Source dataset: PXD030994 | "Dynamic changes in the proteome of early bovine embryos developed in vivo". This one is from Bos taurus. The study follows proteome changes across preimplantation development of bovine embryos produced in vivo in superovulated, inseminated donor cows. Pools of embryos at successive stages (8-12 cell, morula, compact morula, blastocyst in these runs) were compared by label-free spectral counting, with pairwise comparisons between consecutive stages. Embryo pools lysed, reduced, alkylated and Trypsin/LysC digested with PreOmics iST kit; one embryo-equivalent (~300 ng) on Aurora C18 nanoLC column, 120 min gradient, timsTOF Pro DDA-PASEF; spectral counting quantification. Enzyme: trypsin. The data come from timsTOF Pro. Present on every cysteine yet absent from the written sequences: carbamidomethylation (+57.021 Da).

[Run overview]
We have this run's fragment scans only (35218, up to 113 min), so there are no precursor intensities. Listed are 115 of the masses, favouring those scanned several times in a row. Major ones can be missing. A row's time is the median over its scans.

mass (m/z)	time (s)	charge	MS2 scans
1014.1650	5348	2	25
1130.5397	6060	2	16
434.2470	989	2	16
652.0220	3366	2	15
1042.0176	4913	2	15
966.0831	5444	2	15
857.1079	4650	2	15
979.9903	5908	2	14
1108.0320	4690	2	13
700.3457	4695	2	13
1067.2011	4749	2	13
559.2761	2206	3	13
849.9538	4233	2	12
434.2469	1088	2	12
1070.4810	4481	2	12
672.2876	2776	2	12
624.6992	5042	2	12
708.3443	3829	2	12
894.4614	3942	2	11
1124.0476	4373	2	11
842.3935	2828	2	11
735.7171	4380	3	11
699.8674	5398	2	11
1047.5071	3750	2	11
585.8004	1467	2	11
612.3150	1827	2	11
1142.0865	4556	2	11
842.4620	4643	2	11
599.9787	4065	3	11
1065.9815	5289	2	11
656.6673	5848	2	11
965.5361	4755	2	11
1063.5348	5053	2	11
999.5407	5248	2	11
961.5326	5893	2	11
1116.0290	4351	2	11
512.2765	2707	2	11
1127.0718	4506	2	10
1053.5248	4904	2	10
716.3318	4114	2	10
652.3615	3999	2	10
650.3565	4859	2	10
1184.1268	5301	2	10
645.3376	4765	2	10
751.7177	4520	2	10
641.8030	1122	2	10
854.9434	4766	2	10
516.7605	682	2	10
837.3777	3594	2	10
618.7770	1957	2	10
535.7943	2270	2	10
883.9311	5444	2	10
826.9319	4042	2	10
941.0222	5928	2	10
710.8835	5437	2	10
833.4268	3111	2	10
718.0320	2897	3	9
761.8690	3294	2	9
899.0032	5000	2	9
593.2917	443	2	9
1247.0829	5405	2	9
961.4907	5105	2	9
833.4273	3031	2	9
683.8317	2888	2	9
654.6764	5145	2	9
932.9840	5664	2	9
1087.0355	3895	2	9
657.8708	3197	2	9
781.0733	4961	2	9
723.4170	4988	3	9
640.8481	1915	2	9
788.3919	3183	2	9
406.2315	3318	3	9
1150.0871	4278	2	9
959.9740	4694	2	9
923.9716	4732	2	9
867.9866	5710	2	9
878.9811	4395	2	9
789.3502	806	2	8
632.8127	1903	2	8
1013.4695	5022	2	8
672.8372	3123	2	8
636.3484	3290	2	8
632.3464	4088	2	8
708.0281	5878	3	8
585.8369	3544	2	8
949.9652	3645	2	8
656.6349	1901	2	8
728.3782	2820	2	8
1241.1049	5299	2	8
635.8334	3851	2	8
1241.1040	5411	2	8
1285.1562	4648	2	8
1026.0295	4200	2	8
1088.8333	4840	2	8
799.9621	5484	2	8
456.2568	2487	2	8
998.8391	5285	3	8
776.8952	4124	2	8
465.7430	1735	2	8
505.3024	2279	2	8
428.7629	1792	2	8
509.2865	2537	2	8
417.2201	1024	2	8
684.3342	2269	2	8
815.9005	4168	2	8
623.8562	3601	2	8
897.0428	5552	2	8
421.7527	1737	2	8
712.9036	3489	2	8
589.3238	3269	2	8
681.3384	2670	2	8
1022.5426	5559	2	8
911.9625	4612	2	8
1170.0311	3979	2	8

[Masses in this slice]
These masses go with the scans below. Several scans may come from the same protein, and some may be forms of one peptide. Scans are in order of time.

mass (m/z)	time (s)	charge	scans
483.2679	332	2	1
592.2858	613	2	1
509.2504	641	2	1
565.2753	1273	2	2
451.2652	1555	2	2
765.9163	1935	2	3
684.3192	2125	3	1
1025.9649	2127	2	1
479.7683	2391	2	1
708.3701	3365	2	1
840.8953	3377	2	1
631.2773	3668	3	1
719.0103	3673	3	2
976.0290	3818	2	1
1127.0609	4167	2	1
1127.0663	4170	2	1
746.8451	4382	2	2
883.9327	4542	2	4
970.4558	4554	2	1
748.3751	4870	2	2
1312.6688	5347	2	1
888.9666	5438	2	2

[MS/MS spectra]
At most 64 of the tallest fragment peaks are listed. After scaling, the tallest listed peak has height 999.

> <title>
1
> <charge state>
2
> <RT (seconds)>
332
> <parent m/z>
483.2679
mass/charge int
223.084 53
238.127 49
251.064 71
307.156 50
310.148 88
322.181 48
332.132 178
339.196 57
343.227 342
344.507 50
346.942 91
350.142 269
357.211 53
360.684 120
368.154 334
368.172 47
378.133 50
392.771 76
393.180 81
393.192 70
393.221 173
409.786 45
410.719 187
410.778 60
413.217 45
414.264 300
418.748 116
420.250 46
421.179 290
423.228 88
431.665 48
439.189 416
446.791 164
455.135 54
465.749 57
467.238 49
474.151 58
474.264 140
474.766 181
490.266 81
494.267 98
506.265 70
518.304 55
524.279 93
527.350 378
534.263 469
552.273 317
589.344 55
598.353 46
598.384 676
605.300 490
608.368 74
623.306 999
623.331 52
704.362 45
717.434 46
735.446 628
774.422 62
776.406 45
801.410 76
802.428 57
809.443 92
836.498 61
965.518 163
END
Top hit: ETHAIAPVK
Assignment confidence: 99%
Source protein: Hexokinase-2 (HK2, A0A3Q1LZ02)
Peaks accounted for: 623.306 (b6), 598.384 (y6), 735.446 (y7), 605.300 (b6-H2O), 534.263 (b5-H2O), 439.189 (b4), 527.350 (y5), 343.227 (y3), 368.154 (b3), 552.273 (b5), 414.264 (y4), 421.179 (b4-H2O), 350.142 (b3-H2O), 474.766 (prec-NH3 2+), 393.221 (int(HAIA)), 474.264 (prec-H2O 2+), 360.684 (b7 2+), 418.748 (y8 2+), 524.279 (a5), 310.148 (int(THA)), 423.228 (int(THAI)), 801.410 (b8-H2O), 836.498 (y8)

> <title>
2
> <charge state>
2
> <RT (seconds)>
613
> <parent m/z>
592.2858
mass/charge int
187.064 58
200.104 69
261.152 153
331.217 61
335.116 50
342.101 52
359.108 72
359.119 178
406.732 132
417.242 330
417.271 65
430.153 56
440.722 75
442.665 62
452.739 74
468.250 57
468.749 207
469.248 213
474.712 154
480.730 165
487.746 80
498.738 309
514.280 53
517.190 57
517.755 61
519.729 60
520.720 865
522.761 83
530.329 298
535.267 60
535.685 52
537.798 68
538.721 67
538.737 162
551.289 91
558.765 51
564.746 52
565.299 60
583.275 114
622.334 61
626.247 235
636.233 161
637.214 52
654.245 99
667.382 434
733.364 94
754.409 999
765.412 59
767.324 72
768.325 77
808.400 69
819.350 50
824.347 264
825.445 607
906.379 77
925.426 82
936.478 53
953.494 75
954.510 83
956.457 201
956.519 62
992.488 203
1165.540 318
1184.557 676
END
Top hit: DDQASHLGVGGK
Assignment confidence: 99%
Source protein: Rho GTPase-activating protein 18 (ARHGAP18, A0AAF6DLS1)
Peaks accounted for: 754.409 (y8), 825.445 (y9), 667.382 (y7), 417.242 (y5), 530.329 (y6), 824.347 (b8), 626.247 (a6), 469.248 (y10-NH3 2+ isotope), 468.749 (y10-NH3 2+), 359.119 (b3), 636.233 (b6-H2O), 261.152 (y3), 583.275 (prec-H2O 2+), 654.245 (b6), 906.379 (b9-NH3), 953.494 (y10), 767.324 (b7), 468.250 (y10-H2O 2+), 517.190 (b5), 430.153 (b4), 936.478 (y10-NH3), 637.214 (b6-NH3)

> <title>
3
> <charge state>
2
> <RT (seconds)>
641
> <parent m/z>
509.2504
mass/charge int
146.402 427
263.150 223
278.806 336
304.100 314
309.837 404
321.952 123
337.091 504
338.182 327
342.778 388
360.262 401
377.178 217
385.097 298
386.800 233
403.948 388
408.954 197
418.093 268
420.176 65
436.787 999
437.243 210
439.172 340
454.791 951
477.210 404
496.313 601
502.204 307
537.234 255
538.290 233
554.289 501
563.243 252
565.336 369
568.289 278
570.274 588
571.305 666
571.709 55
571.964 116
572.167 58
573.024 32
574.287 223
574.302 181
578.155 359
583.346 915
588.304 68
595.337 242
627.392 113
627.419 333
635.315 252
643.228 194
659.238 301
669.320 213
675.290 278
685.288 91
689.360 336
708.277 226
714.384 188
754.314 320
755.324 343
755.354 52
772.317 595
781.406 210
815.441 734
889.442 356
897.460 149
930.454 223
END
Top hit: SDTMSHLVK
Assignment confidence: 99%
Source protein: DNA replication licensing factor MCM5 (MCM5, Q0V8B7)
Peaks accounted for: 583.346 (y5), 815.441 (y7), 496.313 (y4), 772.317 (b7), 565.336 (y5-H2O), 754.314 (b7-H2O), 659.238 (b6), 930.454 (y8), 714.384 (y6)

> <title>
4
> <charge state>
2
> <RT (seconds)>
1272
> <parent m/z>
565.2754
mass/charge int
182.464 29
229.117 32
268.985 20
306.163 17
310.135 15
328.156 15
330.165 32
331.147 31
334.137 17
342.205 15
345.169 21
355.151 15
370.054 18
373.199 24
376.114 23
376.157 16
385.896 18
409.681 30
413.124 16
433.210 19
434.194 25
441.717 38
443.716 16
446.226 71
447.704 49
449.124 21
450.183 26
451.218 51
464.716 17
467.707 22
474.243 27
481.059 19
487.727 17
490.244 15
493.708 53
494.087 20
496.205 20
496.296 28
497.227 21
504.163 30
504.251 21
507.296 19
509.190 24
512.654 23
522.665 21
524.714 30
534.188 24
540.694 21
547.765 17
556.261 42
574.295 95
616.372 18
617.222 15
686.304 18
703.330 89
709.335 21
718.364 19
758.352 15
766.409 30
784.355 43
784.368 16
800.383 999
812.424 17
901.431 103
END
Top hit: DLTPEQAAER
Assignment confidence: 90%
Source protein: Galactose-1-phosphate uridylyltransferase (GALT, A0AAF6DM13)
Peaks accounted for: 800.383 (y7), 901.431 (y8), 574.295 (y5), 703.330 (y6), 446.226 (y4), 451.218 (y8 2+), 556.261 (b5), 330.165 (b3), 229.117 (b2), 686.304 (y6-NH3)

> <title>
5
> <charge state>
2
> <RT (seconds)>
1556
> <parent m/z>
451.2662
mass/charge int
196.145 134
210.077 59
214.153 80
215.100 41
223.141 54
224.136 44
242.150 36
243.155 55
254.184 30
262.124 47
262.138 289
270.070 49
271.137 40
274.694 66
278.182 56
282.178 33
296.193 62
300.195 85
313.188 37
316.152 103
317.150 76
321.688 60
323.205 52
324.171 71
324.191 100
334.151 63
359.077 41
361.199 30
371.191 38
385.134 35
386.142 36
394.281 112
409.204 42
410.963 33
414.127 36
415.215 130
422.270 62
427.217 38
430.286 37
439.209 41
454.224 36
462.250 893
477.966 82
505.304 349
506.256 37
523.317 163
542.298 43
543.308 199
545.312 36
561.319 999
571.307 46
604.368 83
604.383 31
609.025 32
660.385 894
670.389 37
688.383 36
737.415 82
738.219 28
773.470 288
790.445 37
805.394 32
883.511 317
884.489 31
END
Top hit: unassigned

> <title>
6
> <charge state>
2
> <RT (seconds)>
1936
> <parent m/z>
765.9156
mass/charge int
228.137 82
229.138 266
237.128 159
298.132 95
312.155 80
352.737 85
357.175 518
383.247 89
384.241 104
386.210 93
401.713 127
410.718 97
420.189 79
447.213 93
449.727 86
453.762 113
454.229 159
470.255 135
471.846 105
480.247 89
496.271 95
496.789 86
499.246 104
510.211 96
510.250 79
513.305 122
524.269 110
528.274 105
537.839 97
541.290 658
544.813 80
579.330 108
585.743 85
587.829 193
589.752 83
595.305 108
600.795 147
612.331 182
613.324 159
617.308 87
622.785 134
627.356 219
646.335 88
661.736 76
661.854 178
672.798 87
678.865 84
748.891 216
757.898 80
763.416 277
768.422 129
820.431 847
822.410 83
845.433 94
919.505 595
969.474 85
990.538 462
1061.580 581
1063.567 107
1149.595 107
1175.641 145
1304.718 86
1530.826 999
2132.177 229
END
Top hit: NLELAAVGGSHVHVK
Assignment confidence: 99%
Source protein: Enoyl-[acyl-carrier-protein] reductase, mitochondrial (MECR, Q7YS70)
Peaks accounted for: 1530.826 (prec), 820.431 (y8), 541.290 (b5), 919.505 (y9), 1061.580 (y11), 357.175 (b3), 990.538 (y10), 763.416 (y7), 587.829 (y12 2+), 612.331 (b6), 470.255 (b4), 768.422 (b8), 401.713 (y8-H2O 2+), 524.269 (b5-NH3), 579.330 (y12-NH3 2+), 595.305 (b6-NH3), 410.718 (y8 2+), 383.247 (y3), 228.137 (b2)

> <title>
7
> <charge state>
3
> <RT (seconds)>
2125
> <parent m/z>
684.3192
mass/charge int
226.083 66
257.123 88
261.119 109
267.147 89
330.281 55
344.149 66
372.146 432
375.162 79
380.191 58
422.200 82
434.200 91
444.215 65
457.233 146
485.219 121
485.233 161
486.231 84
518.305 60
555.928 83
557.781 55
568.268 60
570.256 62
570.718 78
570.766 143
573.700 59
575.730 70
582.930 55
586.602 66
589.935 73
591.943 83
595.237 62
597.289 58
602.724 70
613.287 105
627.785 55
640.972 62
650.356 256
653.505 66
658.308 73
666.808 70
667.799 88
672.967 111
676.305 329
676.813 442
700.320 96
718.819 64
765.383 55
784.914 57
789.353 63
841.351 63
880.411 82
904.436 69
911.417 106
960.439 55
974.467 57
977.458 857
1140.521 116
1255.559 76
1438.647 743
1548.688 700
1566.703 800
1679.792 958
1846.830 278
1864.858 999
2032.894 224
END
Top hit: DAGQIQSPNYPDDYRPSK
Assignment confidence: 99%
Source protein: Metalloendopeptidase (TLL2, F1MF35)
Peaks accounted for: 1864.858 (y16), 1679.792 (y14), 977.458 (y8), 1566.703 (y13), 1438.647 (y12), 1548.688 (y13-H2O), 676.813 (y11 2+ isotope), 372.146 (b4), 676.305 (y11 2+), 1846.830 (y16-H2O), 650.356 (y5), 485.233 (b5), 457.233 (a5), 570.766 (y9 2+), 1140.521 (y9), 261.119 (int(YP)), 911.417 (b9), 613.287 (b6), 700.320 (b7), 257.123 (int(AGQ)), 667.799 (y11-NH3 2+), 880.411 (y7), 375.162 (int(PNY)), 904.436 (y15 2+), 226.083 (b3-H2O), 627.785 (y10 2+), 765.383 (y6), 960.439 (y8-NH3)

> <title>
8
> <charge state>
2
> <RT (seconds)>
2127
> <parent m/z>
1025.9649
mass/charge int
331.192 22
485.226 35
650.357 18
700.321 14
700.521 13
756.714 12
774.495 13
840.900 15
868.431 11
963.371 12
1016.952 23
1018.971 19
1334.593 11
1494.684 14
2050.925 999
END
Same neutral mass as scan 7, in a different charge state and at about the same time. Recurring here: that scan's b5, b7 and y5.
Top hit: DAGQIQSPNYPDDYRPSK
Assignment confidence: 60%
Lower-ranked matches: something unlisted 40%
Source protein: Metalloendopeptidase (TLL2, F1MF35), if the peptide is right
Peaks accounted for: 485.226 (b5), 1016.952 (prec-H2O 2+), 331.192 (y3), 650.357 (y5), 700.321 (b7), 1334.593 (y11-NH3)

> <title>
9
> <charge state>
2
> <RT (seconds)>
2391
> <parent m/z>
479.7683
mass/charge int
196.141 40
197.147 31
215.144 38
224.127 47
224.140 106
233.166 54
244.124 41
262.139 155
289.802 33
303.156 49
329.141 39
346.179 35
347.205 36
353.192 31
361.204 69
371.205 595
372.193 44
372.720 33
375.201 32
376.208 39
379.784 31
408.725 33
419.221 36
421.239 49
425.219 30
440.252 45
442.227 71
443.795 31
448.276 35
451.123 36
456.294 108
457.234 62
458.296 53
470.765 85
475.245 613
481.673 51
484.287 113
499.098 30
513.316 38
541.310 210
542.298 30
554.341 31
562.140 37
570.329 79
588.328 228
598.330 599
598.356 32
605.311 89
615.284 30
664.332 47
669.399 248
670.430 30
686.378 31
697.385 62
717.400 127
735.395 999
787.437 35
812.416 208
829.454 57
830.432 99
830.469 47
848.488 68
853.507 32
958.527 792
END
Top hit: not identified

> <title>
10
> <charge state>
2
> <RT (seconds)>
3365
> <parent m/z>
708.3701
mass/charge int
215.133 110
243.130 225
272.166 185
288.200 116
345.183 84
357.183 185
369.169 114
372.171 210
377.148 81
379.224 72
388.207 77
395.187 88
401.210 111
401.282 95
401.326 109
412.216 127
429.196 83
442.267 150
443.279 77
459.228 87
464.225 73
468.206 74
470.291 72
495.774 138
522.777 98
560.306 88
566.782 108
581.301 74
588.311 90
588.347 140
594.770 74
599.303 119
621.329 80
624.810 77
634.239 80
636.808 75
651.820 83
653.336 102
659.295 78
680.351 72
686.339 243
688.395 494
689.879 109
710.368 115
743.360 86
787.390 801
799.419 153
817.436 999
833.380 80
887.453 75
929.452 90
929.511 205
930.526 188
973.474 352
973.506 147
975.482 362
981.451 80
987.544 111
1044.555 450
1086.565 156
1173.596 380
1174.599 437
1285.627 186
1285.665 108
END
Top hit: IEEGGLETEGLLR
Assignment confidence: 99%
Source protein: Rho GTPase-activating protein 18 (ARHGAP18, A0AAF6DLS1)
Peaks accounted for: 817.436 (y7), 688.395 (y6), 1044.555 (y10), 1174.599 (y11 isotope), 1173.596 (y11), 243.130 (b2), 372.171 (b3), 930.526 (y8), 1285.627 (y12-NH3), 799.419 (y7-H2O), 599.303 (b6), 288.200 (y2), 987.544 (y9), 522.777 (y10 2+), 401.282 (y3), 429.196 (b4), 651.820 (y12 2+), 581.301 (b6-H2O), 468.206 (b5-H2O)
Apparently also in the isolation window: GGTLLSVTGEVEPR, charge 2, m/z 707.88; its peaks: 401.210 (y3), 686.339 (y6), 787.390 (y7), 1086.565 (y10)

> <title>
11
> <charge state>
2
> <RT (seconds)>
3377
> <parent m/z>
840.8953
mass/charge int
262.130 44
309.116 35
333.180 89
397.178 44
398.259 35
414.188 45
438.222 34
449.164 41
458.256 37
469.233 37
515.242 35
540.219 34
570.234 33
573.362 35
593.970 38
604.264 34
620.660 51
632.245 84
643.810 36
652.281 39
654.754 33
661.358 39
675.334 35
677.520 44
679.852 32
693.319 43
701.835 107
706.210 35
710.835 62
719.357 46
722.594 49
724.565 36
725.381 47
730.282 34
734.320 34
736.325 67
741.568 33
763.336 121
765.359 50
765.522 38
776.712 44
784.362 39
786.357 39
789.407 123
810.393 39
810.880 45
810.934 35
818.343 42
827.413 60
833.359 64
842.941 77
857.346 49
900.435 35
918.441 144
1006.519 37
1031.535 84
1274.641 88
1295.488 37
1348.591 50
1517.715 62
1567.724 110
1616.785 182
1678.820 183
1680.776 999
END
Top hit: LM[+15.9949]M[+15.9949]NQLEEDLVSAR
Assignment confidence: 90%
Source protein: Citron Rho-interacting kinase (CIT, A0A3Q1N4A7)
Peaks accounted for: 1680.776 (prec), 918.441 (y8), 789.407 (y7), 763.336 (b6), 1567.724 (y13), 701.835 (y12-H2O 2+), 333.180 (y3), 632.245 (b5-H2O), 1031.535 (y9), 710.835 (y12 2+), 1348.591 (b11), 784.362 (y13 2+), 900.435 (y8-H2O)

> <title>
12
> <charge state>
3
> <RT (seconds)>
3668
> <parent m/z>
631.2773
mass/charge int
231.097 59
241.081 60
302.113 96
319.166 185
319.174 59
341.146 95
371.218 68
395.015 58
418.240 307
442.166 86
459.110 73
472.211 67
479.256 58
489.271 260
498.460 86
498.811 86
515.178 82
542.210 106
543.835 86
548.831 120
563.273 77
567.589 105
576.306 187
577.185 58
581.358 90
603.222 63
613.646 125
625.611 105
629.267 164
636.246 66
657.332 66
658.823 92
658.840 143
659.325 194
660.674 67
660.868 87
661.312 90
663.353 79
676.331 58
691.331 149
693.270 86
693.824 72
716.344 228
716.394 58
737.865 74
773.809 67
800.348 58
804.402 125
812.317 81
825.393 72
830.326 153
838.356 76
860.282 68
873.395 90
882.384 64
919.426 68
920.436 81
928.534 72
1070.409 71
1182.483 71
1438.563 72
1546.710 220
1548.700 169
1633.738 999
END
Top hit: EESDDFHLDLDSAVGSR
Assignment confidence: 99%
Source protein: DNA topoisomerase 2 (TOP2A, F1MDU7)
Peaks accounted for: 1633.738 (y15), 418.240 (y4), 489.271 (y5), 716.344 (y13 2+), 1546.710 (y14), 576.306 (y6), 691.331 (y7), 658.840 (y12 2+), 625.611 (prec-NH3 3+), 873.395 (y16-NH3 2+), 693.270 (b12-H2O 2+), 1070.409 (b9-H2O), 241.081 (b2-H2O), 231.097 (a2), 319.174 (y3), 479.256 (int(HLDL))

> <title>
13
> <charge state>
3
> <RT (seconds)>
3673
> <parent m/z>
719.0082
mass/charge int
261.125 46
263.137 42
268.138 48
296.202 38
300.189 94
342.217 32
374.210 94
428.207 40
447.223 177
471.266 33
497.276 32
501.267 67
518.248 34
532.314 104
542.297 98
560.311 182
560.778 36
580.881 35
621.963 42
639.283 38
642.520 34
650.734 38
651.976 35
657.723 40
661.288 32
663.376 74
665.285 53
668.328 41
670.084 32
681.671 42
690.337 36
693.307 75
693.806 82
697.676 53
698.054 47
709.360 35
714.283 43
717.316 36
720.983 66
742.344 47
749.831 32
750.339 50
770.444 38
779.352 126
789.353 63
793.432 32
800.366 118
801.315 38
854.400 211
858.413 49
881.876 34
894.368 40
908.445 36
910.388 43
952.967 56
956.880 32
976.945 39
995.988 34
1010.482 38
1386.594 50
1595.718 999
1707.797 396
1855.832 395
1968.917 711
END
Top hit: SVIM[+15.9949]LPLGAVDDGEHSQNEK
Assignment confidence: 90%
Source protein: Carnosine dipeptidase 1 (CNDP1, F1MWP9)
Peaks accounted for: 1595.718 (y15), 1968.917 (y18), 1855.832 (y17), 560.311 (b5), 447.223 (b4), 532.314 (a5), 542.297 (b5-H2O), 300.189 (b3), 374.210 (int(IM[+15.9949]L)), 789.353 (y15-H2O 2+), 697.676 (prec-CH4SO 3+), 750.339 (y14 2+ isotope), 742.344 (y6), 261.125 (int(IM[+15.9949])), 910.388 (y8-H2O), 770.444 (b7), 518.248 (y4), 749.831 (y14 2+)

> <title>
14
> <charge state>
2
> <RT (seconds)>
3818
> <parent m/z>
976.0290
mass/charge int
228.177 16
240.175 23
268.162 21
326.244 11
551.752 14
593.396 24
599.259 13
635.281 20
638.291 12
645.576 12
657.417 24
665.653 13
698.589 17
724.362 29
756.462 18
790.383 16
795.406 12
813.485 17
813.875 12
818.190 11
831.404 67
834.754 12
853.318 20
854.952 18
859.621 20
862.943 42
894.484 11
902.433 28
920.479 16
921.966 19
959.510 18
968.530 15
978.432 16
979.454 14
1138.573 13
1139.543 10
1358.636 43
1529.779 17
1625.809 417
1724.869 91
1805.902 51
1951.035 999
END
Top hit: ILVPGIYGHVAPVTEEEK
Assignment confidence: 90%
Source protein: Carnosine dipeptidase 1 (CNDP1, F1MWP9)
Peaks accounted for: 1951.035 (prec), 1625.809 (y15), 1724.869 (y16), 831.404 (y7), 1358.636 (y12), 862.943 (y16 2+), 902.433 (y8), 593.396 (b6), 268.162 (int(PGI)), 635.281 (y5), 756.462 (b7), 813.485 (b8), 1138.573 (y10), 326.244 (b3)

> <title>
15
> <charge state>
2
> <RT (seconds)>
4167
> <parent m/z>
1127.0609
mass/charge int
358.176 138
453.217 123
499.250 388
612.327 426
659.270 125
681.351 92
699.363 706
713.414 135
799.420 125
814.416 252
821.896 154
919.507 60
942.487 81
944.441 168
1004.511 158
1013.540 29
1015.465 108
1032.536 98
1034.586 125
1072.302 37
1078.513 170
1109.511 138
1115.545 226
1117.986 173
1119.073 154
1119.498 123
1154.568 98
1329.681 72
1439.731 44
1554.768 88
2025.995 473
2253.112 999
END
Top hit: DLQAALSPGALTTAEAGTGAQGPR
Assignment confidence: 90%
Source protein: RRAD, Ras related glycolysis inhibitor and calcium channel regulator (RRAD, A0AAA9T3J5)
Peaks accounted for: 699.363 (b7), 612.327 (b6), 499.250 (b5), 814.416 (y9), 1115.545 (y12), 1004.511 (y22-NH3 2+), 681.351 (b7-H2O), 1554.768 (y17), 1329.681 (y14), 1439.731 (b15)

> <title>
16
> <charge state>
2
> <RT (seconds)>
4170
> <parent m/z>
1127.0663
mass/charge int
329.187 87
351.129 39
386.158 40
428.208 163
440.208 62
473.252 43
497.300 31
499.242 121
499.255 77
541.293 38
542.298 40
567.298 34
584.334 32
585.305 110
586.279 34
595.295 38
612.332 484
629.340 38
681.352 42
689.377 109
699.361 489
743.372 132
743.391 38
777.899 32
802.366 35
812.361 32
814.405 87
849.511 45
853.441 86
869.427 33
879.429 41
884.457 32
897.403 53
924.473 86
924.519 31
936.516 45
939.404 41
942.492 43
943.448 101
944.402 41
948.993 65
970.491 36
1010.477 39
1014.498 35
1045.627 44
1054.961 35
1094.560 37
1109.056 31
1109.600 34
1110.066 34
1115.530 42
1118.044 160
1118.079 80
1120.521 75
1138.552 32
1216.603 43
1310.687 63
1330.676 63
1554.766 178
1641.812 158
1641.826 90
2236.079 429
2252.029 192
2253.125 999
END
The same precursor as scan 15 and at about the same time. Recurring here: scan 15's b5, b6, b7, y9, y12 and y17.
Top hit: DLQAALSPGALTTAEAGTGAQGPR
Assignment confidence: 99%
Source protein: RRAD, Ras related glycolysis inhibitor and calcium channel regulator (RRAD, A0AAA9T3J5)
Peaks accounted for: 2253.125 (prec), 699.361 (b7), 612.332 (b6), 1554.766 (y17), 428.208 (b4), 1641.812 (y18), 743.372 (y8), 585.305 (y6), 943.448 (y10), 814.405 (y9), 329.187 (y3), 853.441 (b9), 924.473 (b10), 1118.079 (prec-H2O 2+), 499.255 (b5), 948.993 (y21 2+), 1310.687 (b14), 1216.603 (y13), 681.352 (b7-H2O), 1115.530 (y12), 595.295 (b6-NH3), 541.293 (int(PGALTT)), 1014.498 (y11), 869.427 (y19-NH3 2+), 584.334 (a6), 777.899 (y17 2+)

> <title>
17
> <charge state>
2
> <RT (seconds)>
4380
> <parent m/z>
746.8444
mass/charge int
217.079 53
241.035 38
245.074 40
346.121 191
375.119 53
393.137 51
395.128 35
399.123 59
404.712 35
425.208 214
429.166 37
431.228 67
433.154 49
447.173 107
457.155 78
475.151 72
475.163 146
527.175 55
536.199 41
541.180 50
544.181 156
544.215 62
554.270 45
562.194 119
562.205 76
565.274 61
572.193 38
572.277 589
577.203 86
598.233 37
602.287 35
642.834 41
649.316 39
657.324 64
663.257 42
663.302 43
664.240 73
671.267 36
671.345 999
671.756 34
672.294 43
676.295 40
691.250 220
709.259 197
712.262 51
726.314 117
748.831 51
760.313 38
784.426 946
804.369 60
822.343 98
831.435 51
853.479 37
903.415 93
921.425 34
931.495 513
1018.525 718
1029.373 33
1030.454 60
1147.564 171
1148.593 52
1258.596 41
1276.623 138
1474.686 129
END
Top hit: TDEESFIVFSYR
Assignment confidence: 99%
Source protein: Metalloendopeptidase (TLL2, F1MF35)
Peaks accounted for: 671.345 (y5), 784.426 (y6), 1018.525 (y8), 572.277 (y4), 931.495 (y7), 691.250 (b6-H2O), 425.208 (y3), 709.259 (b6), 346.121 (b3), 1147.564 (y9), 544.181 (b5-H2O), 475.163 (b4), 562.194 (b5), 822.343 (b7), 457.155 (b4-H2O), 217.079 (b2), 554.270 (y4-H2O), 1258.596 (y10-H2O), 245.074 (int(DE))

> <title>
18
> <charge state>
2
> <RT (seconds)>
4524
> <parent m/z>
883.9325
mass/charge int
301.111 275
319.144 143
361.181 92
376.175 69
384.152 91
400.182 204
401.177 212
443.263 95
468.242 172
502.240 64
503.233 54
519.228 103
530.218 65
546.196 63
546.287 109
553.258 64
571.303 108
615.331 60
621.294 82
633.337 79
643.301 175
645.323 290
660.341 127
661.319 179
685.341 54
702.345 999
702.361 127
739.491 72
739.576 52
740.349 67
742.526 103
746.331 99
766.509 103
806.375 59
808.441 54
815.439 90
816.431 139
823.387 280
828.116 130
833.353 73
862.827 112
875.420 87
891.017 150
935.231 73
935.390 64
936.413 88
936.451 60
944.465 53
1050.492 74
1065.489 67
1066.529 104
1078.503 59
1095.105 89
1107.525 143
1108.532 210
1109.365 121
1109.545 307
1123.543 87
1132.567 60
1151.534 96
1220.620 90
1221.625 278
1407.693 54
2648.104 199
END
Top hit: NGEVFLYEIGGNIGER
Assignment confidence: 99%
Source protein: Rho GTPase-activating protein 18 (ARHGAP18, A0AAF6DLS1)
Peaks accounted for: 702.345 (y7), 645.323 (y6), 823.387 (b7), 301.111 (b3), 400.182 (b4), 643.301 (b6-NH3), 1107.525 (y10), 660.341 (b6), 361.181 (y3), 815.439 (y8), 1220.620 (y11), 875.420 (prec-NH3 2+), 530.218 (b5-NH3), 553.258 (int(FLYE)), 935.390 (b8-NH3), 806.375 (b7-NH3), 944.465 (y9)

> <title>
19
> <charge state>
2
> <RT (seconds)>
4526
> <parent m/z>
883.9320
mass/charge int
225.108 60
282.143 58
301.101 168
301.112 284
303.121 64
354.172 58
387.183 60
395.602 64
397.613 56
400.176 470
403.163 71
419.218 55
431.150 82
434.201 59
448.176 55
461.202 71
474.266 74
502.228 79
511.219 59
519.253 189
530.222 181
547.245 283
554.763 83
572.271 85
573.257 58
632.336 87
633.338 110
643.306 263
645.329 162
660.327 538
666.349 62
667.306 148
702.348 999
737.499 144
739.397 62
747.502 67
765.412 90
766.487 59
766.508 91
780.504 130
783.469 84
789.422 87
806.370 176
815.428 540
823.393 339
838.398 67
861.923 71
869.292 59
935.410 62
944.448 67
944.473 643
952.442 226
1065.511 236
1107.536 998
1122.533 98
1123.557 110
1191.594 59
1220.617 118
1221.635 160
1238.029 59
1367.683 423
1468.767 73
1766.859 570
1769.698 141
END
Same precursor as scan 18 and at about the same time. Shared peaks include scan 18's b6, b7, y6, y7, y8, y9, y10 and y11.
Top hit: NGEVFLYEIGGNIGER
Assignment confidence: 99%
Source protein: Rho GTPase-activating protein 18 (ARHGAP18, A0AAF6DLS1)
Peaks accounted for: 702.348 (y7), 1107.536 (y10), 944.473 (y9), 1766.859 (prec), 815.428 (y8), 660.327 (b6), 400.176 (b4), 1367.683 (y12), 823.393 (b7), 301.112 (b3), 547.245 (b5), 643.306 (b6-NH3), 1065.511 (b9), 952.442 (b8), 519.253 (a5), 530.222 (b5-NH3), 806.370 (b7-NH3), 645.329 (y6), 1220.617 (y11), 1122.533 (b10), 632.336 (a6), 474.266 (y4), 935.410 (b8-NH3)

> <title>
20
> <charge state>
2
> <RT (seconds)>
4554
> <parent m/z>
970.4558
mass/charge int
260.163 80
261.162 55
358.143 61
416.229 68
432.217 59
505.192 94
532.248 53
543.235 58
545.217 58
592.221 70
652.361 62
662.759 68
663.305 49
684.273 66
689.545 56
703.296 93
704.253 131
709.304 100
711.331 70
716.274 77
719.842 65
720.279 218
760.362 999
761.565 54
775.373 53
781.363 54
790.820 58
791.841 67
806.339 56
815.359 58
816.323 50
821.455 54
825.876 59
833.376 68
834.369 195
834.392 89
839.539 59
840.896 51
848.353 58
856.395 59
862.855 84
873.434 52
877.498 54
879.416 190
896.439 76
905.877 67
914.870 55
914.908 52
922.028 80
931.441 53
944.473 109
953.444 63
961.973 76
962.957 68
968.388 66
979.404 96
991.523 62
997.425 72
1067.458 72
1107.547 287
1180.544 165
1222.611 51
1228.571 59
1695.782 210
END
Top hit: VEM[+15.9949]ESQIYAIPEDIMR
Assignment confidence: 99%
Source protein: Hexokinase-2 (HK2, A0A3Q1LZ02)
Peaks accounted for: 760.362 (y6), 1107.547 (y9), 720.279 (b6), 1180.544 (b10), 944.473 (y8), 979.404 (b8-NH3), 505.192 (b4), 1067.458 (b9), 592.221 (b5), 358.143 (b3-H2O), 856.395 (y14 2+), 815.359 (b7-H2O), 873.434 (y7), 816.323 (b7-NH3), 663.305 (y5)

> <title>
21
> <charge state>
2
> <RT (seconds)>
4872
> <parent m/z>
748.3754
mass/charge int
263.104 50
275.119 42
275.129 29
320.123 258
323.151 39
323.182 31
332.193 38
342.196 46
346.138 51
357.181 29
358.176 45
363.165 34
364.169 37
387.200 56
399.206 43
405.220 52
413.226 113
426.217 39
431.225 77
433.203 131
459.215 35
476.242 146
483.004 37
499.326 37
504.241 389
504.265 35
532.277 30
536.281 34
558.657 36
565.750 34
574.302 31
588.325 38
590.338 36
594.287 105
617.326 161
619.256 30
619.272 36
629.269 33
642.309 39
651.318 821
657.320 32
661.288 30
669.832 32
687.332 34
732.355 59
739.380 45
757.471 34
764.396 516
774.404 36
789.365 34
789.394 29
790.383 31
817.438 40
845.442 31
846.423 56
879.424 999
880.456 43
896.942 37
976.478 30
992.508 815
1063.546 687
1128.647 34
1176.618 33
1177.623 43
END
Top hit: GDFLALDLGGTNFR
Assignment confidence: 90%
Source protein: Hexokinase-2 (HK2, A0A3Q1LZ02)
Peaks accounted for: 879.424 (y8), 651.318 (y6), 992.508 (y9), 1063.546 (y10), 764.396 (y7), 504.241 (b5), 320.123 (b3), 617.326 (b6), 433.203 (b4), 594.287 (y5), 732.355 (b7), 739.380 (prec-H2O 2+), 1177.623 (y11 isotope), 817.438 (a8), 332.193 (int(FLA)), 363.165 (int(TNF)), 1176.618 (y11), 845.442 (b8), 532.277 (y10 2+)

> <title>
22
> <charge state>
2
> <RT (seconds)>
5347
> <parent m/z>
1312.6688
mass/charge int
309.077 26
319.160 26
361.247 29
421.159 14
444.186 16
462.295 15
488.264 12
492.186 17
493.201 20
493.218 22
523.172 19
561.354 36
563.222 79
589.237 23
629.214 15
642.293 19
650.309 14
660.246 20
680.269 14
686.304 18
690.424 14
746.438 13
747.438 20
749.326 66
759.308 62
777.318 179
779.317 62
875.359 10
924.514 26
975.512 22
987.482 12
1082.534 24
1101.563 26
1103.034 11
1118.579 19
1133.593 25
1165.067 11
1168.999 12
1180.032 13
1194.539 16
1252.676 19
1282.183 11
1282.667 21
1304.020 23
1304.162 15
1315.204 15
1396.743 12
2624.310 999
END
Top hit: M[+15.9949]CLAADVPLIESGTAGYLGQVTTIK
Assignment confidence: 90%
Source protein: SUMO-activating enzyme subunit 2 (UBA2, A4FV12)
Peaks accounted for: 777.318 (b7), 563.222 (b5), 759.308 (b7-H2O), 561.354 (y5), 361.247 (y3), 924.514 (y18 2+), 1082.534 (b10-H2O), 660.246 (b6-H2O), 492.186 (b4), 462.295 (y4), 1304.162 (prec-NH3 2+), 421.159 (b3), 746.438 (y7), 987.482 (b9)

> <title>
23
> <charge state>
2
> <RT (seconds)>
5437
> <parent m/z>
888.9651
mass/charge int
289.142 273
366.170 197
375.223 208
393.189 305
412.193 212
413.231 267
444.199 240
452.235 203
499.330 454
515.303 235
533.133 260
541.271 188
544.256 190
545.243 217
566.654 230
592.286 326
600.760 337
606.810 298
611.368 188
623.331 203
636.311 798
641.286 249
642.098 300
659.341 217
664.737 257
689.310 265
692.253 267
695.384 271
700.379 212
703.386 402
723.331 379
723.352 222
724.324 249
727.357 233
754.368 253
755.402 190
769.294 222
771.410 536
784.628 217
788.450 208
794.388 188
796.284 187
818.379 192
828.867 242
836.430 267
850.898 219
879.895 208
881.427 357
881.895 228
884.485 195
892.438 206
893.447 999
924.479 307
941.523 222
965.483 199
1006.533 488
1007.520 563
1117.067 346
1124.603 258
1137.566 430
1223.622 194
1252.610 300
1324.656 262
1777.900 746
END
Top hit: ILDIANMLGLSNTVM[+15.9949]R
Assignment confidence: 90%
Source protein: Golgi SNAP receptor complex member 2 (GOSR2, F1N652)
Peaks accounted for: 893.447 (y8), 636.311 (y5), 771.410 (b7), 1006.533 (y9), 1137.566 (y10), 924.479 (b9-NH3), 836.430 (y7), 1124.603 (b11-NH3), 754.368 (b7-NH3), 723.352 (y6), 941.523 (b9), 659.341 (y6-CH4SO), 623.331 (b6-NH3), 884.485 (b8)

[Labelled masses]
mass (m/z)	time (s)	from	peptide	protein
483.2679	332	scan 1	ETHAIAPVK	HK2
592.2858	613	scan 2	DDQASHLGVGGK	ARHGAP18
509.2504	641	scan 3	SDTMSHLVK	MCM5
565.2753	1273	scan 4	DLTPEQAAER	GALT
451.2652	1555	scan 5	unassigned	-
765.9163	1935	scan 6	NLELAAVGGSHVHVK	MECR
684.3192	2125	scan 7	DAGQIQSPNYPDDYRPSK	TLL2
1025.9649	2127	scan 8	DAGQIQSPNYPDDYRPSK (uncertain)	TLL2, if the peptide is right
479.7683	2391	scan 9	unassigned	-
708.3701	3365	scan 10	IEEGGLETEGLLR	ARHGAP18
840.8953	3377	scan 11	LM[+15.9949]M[+15.9949]NQLEEDLVSAR	CIT
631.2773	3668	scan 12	EESDDFHLDLDSAVGSR	TOP2A
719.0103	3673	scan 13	SVIM[+15.9949]LPLGAVDDGEHSQNEK	CNDP1
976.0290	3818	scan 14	ILVPGIYGHVAPVTEEEK	CNDP1
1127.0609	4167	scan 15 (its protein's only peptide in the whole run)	DLQAALSPGALTTAEAGTGAQGPR	RRAD (rests on one peptide)
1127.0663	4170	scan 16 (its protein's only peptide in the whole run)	DLQAALSPGALTTAEAGTGAQGPR	RRAD (rests on one peptide)
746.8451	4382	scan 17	TDEESFIVFSYR	TLL2
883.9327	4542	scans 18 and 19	NGEVFLYEIGGNIGER	ARHGAP18
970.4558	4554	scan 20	VEM[+15.9949]ESQIYAIPEDIMR	HK2
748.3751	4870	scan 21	GDFLALDLGGTNFR	HK2
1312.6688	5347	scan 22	M[+15.9949]CLAADVPLIESGTAGYLGQVTTIK	UBA2
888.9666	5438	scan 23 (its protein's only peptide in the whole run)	ILDIANMLGLSNTVM[+15.9949]R	GOSR2 (rests on one peptide)

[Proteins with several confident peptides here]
- Scans 1, 20 and 21: 3 peptides of Hexokinase-2 (HK2, A0A3Q1LZ02). These scans cover residues 105-120, 502-510 and 526-539 of its 917 residues.
- Scans 2, 10, 18 and 19: 3 peptides of Rho GTPase-activating protein 18 (ARHGAP18, A0AAF6DLS1). These scans cover residues 203-214, 354-366 and 622-637 of its 664 residues.
- Scans 7 and 17: 2 peptides of Metalloendopeptidase (TLL2, F1MF35). These scans cover residues 204-215 and 476-493 of its 1020 residues. Scan 8 may belong here too.
- Scans 13 and 14: 2 peptides of Carnosine dipeptidase 1 (CNDP1, F1MWP9). These scans cover residues 290-307 and 464-483 of its 510 residues.